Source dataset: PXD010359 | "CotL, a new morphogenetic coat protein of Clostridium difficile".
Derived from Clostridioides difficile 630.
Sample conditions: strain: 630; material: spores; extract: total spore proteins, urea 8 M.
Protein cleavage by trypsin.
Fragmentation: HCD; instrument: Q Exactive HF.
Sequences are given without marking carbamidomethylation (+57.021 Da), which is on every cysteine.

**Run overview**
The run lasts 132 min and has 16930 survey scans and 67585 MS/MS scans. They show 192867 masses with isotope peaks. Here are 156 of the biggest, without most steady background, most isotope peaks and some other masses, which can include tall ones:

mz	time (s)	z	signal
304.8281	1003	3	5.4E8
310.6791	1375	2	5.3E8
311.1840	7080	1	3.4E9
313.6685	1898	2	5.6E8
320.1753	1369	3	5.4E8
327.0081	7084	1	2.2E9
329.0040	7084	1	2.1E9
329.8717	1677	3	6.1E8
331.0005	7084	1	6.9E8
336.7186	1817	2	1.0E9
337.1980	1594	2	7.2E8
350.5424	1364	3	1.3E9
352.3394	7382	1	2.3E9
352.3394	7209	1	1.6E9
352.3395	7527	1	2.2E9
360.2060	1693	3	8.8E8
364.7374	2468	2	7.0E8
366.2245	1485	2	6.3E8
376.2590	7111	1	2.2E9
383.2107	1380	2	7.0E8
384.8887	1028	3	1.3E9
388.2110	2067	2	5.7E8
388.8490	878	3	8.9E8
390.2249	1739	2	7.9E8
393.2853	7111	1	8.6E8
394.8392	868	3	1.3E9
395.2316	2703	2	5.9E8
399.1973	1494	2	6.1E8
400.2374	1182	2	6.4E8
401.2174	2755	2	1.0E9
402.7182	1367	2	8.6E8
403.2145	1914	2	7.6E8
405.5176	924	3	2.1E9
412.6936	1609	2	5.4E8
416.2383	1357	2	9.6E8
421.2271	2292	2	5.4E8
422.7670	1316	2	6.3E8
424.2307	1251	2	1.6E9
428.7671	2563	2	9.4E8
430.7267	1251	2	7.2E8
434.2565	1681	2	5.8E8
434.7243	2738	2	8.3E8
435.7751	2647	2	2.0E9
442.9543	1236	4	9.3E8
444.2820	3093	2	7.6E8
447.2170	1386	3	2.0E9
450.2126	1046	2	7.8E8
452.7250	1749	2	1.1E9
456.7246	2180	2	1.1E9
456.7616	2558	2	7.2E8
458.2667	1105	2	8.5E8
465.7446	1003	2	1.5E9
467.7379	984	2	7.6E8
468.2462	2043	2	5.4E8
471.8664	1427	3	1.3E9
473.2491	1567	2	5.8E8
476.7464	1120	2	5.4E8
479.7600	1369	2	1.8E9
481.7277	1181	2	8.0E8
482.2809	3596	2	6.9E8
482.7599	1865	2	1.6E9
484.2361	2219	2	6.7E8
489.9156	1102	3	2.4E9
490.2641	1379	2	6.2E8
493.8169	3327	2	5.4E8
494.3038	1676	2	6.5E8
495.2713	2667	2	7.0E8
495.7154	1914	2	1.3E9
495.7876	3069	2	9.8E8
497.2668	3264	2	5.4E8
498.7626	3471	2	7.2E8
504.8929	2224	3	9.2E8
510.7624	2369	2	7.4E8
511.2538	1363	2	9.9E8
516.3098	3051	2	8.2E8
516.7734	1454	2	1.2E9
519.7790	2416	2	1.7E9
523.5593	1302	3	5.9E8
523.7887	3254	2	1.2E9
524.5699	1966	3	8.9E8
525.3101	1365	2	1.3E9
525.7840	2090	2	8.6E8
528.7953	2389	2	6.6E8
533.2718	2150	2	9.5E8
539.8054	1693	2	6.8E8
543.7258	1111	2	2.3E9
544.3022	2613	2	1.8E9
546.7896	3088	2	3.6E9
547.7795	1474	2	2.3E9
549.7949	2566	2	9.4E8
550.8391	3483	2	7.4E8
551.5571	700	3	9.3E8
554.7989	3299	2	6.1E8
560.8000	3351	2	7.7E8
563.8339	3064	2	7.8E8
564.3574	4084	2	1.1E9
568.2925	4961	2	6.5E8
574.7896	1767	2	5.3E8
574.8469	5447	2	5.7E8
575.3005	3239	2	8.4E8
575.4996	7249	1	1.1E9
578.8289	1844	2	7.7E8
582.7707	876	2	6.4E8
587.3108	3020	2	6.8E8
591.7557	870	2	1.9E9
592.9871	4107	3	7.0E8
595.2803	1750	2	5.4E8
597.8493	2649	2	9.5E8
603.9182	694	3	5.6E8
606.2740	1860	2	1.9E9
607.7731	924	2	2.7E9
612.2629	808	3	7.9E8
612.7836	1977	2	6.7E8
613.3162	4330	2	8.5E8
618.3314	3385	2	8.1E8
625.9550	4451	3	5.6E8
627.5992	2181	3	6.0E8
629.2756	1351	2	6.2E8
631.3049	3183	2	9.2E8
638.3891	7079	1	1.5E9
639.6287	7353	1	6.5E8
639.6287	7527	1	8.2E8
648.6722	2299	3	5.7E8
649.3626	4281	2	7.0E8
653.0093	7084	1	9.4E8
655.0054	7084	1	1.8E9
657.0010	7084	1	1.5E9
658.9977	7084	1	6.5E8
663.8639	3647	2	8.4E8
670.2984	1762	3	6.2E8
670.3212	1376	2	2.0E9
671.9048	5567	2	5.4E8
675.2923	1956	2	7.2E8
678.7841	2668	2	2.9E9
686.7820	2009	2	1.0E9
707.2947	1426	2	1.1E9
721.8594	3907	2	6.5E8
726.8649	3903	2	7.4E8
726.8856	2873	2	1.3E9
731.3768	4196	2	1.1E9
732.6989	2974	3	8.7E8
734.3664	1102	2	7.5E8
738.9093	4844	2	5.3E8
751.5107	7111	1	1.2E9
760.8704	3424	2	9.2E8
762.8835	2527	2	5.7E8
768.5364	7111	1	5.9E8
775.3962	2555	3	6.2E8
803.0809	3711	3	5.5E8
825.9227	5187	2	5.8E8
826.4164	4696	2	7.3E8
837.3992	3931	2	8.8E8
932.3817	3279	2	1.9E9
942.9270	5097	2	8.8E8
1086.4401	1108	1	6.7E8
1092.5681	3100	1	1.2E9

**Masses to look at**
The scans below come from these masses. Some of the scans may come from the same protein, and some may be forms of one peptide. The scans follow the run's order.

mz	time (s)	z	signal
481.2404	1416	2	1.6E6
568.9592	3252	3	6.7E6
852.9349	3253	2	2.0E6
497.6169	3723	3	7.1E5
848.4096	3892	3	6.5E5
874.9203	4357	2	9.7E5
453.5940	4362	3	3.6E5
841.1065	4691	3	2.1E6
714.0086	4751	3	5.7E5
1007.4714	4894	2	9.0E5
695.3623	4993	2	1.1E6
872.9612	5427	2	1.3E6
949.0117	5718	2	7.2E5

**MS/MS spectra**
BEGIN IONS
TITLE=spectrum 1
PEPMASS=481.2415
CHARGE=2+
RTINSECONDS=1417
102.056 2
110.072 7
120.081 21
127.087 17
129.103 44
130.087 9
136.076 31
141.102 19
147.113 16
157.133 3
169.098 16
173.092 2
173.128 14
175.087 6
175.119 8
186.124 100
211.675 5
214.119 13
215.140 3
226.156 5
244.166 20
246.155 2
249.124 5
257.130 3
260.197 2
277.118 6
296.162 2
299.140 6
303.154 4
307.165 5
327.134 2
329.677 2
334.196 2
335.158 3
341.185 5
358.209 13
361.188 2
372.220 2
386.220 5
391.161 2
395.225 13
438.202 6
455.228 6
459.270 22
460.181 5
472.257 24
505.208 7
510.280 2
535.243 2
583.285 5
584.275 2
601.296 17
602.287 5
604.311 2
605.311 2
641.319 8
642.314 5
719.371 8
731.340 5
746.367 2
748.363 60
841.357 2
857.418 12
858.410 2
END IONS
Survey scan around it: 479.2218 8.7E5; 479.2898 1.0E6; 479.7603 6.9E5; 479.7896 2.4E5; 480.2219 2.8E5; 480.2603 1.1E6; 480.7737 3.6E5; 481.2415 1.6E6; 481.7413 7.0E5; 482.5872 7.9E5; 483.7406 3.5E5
Annotation:
y1 +K	147.11
y2 +P	244.17
y3 +N	358.21
y4 +N	472.26
y5 +E	601.30
y6 +F	748.36
b2 +NV	214.12
b3 +F	361.19
y1-H2O	129.10
y1-NH3	130.09
y2-H2O	226.16
y3-NH3	341.19
y4-NH3	455.23
y5-H2O	583.29
y6-NH3	731.34
a2	186.12
internal FE-CO	249.12
internal FE	277.12
internal FEN	391.16
internal FENN	505.21
immonium E	102.06
immonium F	120.08
Ranking:
#1 NVFENNPK (very high, 99%)
From: DUF1835 domain-containing protein (CD630_16620, Q186L9)

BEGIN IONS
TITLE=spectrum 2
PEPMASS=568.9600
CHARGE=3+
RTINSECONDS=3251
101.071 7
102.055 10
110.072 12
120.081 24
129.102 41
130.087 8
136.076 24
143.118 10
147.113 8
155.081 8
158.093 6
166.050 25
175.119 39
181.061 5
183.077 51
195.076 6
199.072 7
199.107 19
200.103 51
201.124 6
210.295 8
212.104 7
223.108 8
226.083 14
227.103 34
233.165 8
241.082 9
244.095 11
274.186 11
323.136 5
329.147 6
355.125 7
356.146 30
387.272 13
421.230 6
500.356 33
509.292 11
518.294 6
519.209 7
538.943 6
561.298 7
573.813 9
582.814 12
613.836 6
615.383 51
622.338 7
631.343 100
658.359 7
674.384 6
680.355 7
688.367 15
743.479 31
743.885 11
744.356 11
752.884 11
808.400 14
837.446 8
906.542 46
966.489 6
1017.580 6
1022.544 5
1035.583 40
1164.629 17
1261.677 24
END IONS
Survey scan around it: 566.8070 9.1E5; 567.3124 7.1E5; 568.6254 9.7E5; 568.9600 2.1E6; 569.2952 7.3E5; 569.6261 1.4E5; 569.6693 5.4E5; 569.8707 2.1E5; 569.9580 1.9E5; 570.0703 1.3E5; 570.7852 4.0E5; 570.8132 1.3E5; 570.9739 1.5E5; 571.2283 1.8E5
Annotation:
y1 +R	175.12
y2 +V	274.19
y3 +L	387.27
y4 +L	500.36
y5 +D	615.38
y6 +K	743.48
y7 +Y	906.54
y8 +E	1035.58
y8++	518.29
y9 +E	1164.63
y9++	582.81
y10 +P	1261.68
y10++	631.34
y11++ +N	688.37
y12++ +E	752.88
b2 +AQ	200.10
b3 +E	329.15
y1-NH3	158.09
y8-H2O	1017.58
y8-H2O++	509.29
y9-H2O++	573.81
y10-H2O++	622.34
y12-H2O++	743.89
y13-NH3++	808.40
b2-NH3	183.08
internal PE-CO	199.11
internal NP	212.10
internal EN-H2O	226.08
internal PE	227.10
internal EN	244.10
internal PEE	356.15
internal PEEY	519.21
immonium Q	101.07
immonium E	102.06
immonium Y	136.08
Ranking:
#1 AQENPEEYKDLLVR at M+1 (very high, 99%)
From: Formate acetyltransferase (Pyruvate formate-lyase) (pflD, Q18AX8)

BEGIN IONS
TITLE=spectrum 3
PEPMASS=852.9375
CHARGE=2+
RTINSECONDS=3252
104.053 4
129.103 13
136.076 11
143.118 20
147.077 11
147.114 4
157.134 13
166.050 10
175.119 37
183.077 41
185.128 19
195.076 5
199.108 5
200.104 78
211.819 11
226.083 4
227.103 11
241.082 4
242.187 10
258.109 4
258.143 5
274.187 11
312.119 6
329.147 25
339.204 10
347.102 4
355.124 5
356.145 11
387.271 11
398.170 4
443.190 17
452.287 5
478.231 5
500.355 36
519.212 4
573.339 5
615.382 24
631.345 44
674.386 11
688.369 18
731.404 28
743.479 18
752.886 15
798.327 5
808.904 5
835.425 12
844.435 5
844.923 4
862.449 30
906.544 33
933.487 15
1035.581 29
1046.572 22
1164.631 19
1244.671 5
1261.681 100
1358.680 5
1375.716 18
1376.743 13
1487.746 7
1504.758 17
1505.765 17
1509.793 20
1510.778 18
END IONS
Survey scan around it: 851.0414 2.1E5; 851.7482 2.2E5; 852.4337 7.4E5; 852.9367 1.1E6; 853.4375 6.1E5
Annotation:
y1 +R	175.12
y2 +V	274.19
y3 +L	387.27
y4 +L	500.36
y5 +D	615.38
y6 +K	743.48
y7 +Y	906.54
y8 +E	1035.58
y9 +E	1164.63
y10 +P	1261.68
y10++	631.35
y11 +N	1375.72
y11++	688.37
y12 +E	1504.76
y12++	752.89
b2 +AQ	200.10
b3 +E	329.15
b4 +N	443.19
b7 +PEE	798.33
y12-NH3	1487.75
b2-NH3	183.08
b3-NH3	312.12
internal PE-CO	199.11
internal PE	227.10
internal QE	258.11
internal PEE	356.15
internal PEEY	519.21
immonium Y	136.08
y12 isotope	1505.77
Ranking:
#1 AQENPEEYKDLLVR at M+1 (very high, 99%)
From: Formate acetyltransferase (Pyruvate formate-lyase) (pflD, Q18AX8)

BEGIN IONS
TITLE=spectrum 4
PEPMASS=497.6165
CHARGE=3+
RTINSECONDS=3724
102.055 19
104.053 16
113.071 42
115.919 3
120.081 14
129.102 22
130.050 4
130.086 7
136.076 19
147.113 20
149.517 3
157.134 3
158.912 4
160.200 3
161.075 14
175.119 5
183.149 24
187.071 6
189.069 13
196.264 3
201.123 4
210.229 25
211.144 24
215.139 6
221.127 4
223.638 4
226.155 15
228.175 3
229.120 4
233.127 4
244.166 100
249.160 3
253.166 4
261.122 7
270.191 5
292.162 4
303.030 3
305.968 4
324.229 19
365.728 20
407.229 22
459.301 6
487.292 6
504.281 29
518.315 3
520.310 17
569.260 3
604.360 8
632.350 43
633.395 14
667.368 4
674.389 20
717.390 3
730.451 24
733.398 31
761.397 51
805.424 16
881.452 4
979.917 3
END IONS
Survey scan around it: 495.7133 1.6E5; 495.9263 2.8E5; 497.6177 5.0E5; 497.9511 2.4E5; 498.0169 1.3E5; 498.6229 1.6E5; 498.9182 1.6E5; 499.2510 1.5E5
Annotation:
y1 +K	147.11
y2 +P	244.17
y3 +Y	407.23
y4 +L	520.31
y5 +L	633.40
y6 +P	730.45
y6++	365.73
b2 +IR	270.19
b4 +FT	518.32
b6 +GG	632.35
b7 +E	761.40
y1-H2O	129.10
y1-NH3	130.09
y2-H2O	226.16
b2-NH3	253.17
a6	604.36
a7	733.40
internal PL-CO	183.15
internal GE	187.07
internal PL	211.14
internal YP-CO	233.13
internal YP	261.12
internal PLL	324.23
internal PLLY	487.29
immonium E	102.06
immonium F	120.08
immonium Y	136.08
Ranking:
#1 IRFTGGEPLLYPK (very high, 99%)
From: GTP 3',8-cyclase (moaA, Q186S0)

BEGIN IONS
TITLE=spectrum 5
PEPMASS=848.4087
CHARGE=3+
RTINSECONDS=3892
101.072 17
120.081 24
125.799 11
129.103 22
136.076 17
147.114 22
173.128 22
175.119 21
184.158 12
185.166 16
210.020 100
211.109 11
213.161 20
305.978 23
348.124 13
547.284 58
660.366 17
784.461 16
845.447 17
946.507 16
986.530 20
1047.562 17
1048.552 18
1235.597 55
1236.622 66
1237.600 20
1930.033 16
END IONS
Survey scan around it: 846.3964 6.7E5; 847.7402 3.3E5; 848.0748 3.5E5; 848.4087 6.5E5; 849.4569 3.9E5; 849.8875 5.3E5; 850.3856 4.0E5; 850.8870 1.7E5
Annotation:
y1 +R	175.12
y5	547.28
y6 +I	660.37
y8 +NA	845.45
y9 +T	946.51
y10 +T	1047.56
y12 +GM	1235.60
immonium F	120.08
Ranking:
#1 FTKEECGINNIGMTTNAIGLSDR at M+2 (high, 85%)
#2 anything else (very low, 15%)
From: GTP 3',8-cyclase (moaA, Q186S0)

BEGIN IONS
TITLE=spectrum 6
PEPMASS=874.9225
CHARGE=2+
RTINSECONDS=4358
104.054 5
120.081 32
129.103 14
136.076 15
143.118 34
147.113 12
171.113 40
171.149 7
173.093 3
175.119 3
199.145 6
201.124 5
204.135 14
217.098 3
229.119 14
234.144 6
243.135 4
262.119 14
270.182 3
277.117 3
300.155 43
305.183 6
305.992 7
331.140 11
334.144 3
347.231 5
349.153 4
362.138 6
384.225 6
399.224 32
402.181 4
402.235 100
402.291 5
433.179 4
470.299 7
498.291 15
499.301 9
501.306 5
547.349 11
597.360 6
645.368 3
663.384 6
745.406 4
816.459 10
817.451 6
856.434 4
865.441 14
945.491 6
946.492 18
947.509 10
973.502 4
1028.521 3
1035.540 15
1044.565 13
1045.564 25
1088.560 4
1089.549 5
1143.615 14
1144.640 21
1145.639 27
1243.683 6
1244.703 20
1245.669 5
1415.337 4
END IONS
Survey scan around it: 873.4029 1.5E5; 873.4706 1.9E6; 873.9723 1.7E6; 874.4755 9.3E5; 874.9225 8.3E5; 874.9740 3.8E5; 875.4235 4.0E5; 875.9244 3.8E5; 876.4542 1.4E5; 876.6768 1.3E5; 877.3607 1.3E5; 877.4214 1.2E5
Annotation:
y1 +K	147.11
y2 +G	204.14
y3 +T	305.18
y4 +P	402.24
y5 +V	501.31
y8 +SNY	865.44
y10 +GI	1035.54
b2 +FN	262.12
b3 +S	349.15
y1-H2O	129.10
y4-H2O	384.23
b3-H2O	331.14
b4-H2O	402.18
immonium M	104.05
immonium F	120.08
immonium Y	136.08
Ranking:
#1 FNSAFM(ox)GISNYVPTGK (very high, 99%)
From: Formate acetyltransferase (Pyruvate formate-lyase) (pflD, Q18AX8)

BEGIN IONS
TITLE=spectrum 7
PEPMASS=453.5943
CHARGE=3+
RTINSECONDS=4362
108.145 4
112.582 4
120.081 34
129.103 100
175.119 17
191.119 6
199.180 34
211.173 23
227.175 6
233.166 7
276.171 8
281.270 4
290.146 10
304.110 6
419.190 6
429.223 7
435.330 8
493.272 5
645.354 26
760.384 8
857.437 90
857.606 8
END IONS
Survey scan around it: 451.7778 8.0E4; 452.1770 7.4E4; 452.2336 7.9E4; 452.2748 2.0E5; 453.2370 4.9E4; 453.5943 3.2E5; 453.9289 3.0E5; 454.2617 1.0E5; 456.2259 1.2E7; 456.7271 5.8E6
Annotation:
y1 +R	175.12
y2 +D	290.15
y3 +E	419.19
y5 +LL	645.35
y6 +D	760.38
y7 +P	857.44
y7++	429.22
y8++ +K	493.27
b2 +LL	227.18
a2	199.18
internal FK	276.17
immonium F	120.08
Ranking:
#1 LLFKPDLLEDR (very high, 99%)
From: DUF1835 domain-containing protein (CD630_16620, Q186L9)

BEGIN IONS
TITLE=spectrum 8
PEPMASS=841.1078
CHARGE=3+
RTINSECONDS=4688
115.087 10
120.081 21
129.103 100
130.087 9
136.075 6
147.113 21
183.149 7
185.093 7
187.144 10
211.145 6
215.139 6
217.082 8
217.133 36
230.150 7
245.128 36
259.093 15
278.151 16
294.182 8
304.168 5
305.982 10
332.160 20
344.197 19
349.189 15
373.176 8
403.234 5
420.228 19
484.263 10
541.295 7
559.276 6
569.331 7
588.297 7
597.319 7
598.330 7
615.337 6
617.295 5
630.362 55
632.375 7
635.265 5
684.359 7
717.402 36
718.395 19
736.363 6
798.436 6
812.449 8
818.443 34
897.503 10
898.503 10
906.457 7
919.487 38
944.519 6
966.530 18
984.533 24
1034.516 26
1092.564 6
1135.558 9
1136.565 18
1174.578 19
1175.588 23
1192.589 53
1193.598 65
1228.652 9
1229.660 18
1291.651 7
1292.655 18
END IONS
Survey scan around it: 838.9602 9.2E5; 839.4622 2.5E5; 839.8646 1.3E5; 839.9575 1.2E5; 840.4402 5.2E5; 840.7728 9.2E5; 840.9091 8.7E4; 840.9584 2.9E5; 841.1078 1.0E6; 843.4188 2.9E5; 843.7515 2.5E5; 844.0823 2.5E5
Annotation:
y1 +K	147.11
y2 +M	278.15
y3 +A	349.19
y4 +A	420.23
y6 +PL	630.36
y7 +S	717.40
y8 +T	818.44
y9 +T	919.49
y10 +D	1034.52
y11 +T	1135.56
y12 +G	1192.59
y13 +V	1291.65
b8	798.44
b9 +V	897.50
b10 +S	984.53
b11++ +P	541.30
b12 +F	1228.65
y1-H2O	129.10
y1-NH3	130.09
y3-NH3	332.16
y11-H2O++	559.28
y12-H2O	1174.58
b10-H2O	966.53
b10-NH3++	484.26
b14-NH3++	684.36
internal PL-CO	183.15
internal SP	185.09
internal LT-CO	187.14
internal PL	211.15
internal LT	215.14
internal TD	217.08
internal PF-CO	217.13
internal TK	230.15
internal PF	245.13
internal PFV	344.20
internal PLTEGV	597.32
internal PFVGTD	617.30
immonium F	120.08
b9 isotope	898.50
y11 isotope	1136.57
y12-H2O isotope	1175.59
y12 isotope	1193.60
b12 isotope	1229.66
y13 isotope	1292.66
Ranking:
#1 ATKPLTEGVSPFVGTDTTSPLAAMK at M+2 (very high, 99%)
From: Formate acetyltransferase (Pyruvate formate-lyase) (pflD, Q18AX8)

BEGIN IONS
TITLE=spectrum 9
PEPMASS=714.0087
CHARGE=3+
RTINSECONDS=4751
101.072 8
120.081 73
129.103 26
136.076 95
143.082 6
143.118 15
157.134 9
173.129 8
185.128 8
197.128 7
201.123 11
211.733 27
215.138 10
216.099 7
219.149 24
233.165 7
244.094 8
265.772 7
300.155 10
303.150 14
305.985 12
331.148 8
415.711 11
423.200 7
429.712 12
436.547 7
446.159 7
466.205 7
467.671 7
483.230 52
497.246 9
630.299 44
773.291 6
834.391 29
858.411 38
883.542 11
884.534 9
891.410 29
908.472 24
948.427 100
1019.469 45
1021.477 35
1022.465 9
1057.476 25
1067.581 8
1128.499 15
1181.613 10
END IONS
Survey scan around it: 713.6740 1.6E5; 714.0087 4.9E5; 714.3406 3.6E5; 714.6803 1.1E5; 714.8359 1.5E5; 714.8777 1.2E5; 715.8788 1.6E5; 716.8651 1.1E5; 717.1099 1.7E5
Annotation: no ion series assigned
Ranking: not identified

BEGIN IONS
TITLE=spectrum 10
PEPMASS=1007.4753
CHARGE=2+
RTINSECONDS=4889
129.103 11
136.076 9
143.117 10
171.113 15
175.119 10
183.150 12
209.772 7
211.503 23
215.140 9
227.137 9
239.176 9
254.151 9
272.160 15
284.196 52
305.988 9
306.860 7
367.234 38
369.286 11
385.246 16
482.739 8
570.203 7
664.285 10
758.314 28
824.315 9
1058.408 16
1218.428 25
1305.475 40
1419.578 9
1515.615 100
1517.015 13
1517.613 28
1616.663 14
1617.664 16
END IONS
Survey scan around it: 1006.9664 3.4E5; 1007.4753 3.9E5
Annotation:
y1 +R	175.12
y5	664.29
y6 +C	824.32
y8 +SF	1058.41
y9 +C	1218.43
y10 +S	1305.48
y12 +PL	1515.62
y12++	758.31
y13 +T	1616.66
b2 +IG	171.11
b3 +I	284.20
a2	143.12
internal IT	215.14
internal GIIT	385.25
y13 isotope	1617.66
Ranking:
#1 IGIITPLSCSFCNTCNR at M+1 (very high, 99%)
From: GTP 3',8-cyclase (moaA, Q186S0)

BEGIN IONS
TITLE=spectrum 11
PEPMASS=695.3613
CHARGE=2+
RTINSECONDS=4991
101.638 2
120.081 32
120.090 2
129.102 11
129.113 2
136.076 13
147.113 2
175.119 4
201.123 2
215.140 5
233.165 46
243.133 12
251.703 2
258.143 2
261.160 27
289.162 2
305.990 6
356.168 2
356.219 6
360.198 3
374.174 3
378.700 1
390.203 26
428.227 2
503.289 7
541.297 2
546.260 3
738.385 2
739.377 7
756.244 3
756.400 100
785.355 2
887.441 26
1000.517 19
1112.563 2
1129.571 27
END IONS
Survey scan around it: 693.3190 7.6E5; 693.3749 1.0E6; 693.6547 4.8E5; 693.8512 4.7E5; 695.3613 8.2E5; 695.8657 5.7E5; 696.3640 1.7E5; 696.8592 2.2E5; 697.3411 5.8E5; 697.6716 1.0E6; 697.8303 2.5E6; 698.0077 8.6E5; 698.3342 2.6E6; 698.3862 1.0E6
Annotation:
y1 +R	175.12
y2 +N	289.16
y3 +A	360.20
y5 +GE	546.26
y7 +PL	756.40
y7++	378.70
y8 +M	887.44
y9 +L	1000.52
y10 +E	1129.57
b2 +FI	261.16
b3 +E	390.20
b4 +L	503.29
y7-H2O	738.39
y7-NH3	739.38
a2	233.17
internal IE-CO	215.14
internal IE	243.13
internal IEL	356.22
internal ELM	374.17
immonium F	120.08
immonium R	129.11
Ranking:
#1 FIELMPLGEANR (very high, 99%)
From: GTP 3',8-cyclase (moaA, Q186S0)

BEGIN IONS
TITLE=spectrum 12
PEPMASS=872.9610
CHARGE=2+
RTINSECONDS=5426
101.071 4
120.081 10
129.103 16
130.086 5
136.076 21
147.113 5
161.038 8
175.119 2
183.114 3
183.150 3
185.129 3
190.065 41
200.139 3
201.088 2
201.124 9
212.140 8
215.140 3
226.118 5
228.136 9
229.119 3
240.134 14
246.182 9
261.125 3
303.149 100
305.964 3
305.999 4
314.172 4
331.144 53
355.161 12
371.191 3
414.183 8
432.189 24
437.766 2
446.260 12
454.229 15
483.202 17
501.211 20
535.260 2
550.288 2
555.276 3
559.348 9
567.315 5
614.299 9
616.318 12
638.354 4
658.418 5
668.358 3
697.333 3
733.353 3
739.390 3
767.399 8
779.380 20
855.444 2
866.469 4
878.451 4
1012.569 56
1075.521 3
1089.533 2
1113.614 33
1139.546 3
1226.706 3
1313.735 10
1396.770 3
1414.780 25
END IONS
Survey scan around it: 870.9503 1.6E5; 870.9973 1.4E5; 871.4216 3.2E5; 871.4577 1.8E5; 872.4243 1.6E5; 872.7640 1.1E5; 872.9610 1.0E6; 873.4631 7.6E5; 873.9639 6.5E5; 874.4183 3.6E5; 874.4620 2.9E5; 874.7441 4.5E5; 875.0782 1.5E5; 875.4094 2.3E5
Annotation: no ion series assigned
Ranking: no reliable match

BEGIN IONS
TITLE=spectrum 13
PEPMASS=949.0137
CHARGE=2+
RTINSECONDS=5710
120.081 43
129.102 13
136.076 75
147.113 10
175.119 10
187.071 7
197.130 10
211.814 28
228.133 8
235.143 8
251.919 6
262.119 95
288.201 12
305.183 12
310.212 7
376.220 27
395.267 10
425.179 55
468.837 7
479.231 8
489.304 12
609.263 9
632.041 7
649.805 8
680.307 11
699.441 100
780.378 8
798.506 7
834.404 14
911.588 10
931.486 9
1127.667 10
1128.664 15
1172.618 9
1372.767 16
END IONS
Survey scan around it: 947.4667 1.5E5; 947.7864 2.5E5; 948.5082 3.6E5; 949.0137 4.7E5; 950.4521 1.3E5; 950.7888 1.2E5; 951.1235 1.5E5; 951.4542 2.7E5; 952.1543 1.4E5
Annotation: no ion series assigned
Ranking: unassigned

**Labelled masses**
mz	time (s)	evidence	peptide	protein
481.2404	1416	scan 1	NVFENNPK	DUF1835 domain-containing protein (Q186L9)
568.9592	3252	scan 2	AQENPEEYKDLLVR at M+1	pflD
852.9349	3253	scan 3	AQENPEEYKDLLVR at M+1	pflD
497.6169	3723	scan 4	IRFTGGEPLLYPK	moaA
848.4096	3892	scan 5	FTKEECGINNIGMTTNAIGLSDR at M+2	moaA
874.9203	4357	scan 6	FNSAFM(ox)GISNYVPTGK	pflD
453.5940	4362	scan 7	LLFKPDLLEDR	DUF1835 domain-containing protein (Q186L9)
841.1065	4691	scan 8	ATKPLTEGVSPFVGTDTTSPLAAMK at M+2	pflD
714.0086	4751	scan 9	unknown	-
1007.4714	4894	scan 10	IGIITPLSCSFCNTCNR at M+1	moaA
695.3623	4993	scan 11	FIELMPLGEANR	moaA
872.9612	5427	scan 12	unknown	-
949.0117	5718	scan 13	unknown	-

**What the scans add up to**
- Scans 1 and 7: 2 peptides of DUF1835 domain-containing protein (CD630_16620, Q186L9). These scans cover residues 57-75 of its 251 residues.
- Scans 2, 3, 6 and 8: 3 peptides of Formate acetyltransferase (Pyruvate formate-lyase) (pflD, Q18AX8). These scans cover residues 637-652, 663-687 and 749-762 of its 790 residues.
- Scans 4, 5, 10 and 11: 4 peptides of GTP 3',8-cyclase (moaA, Q186S0). These scans cover residues 63-75, 82-104, 185-196 and 238-254 of its 319 residues.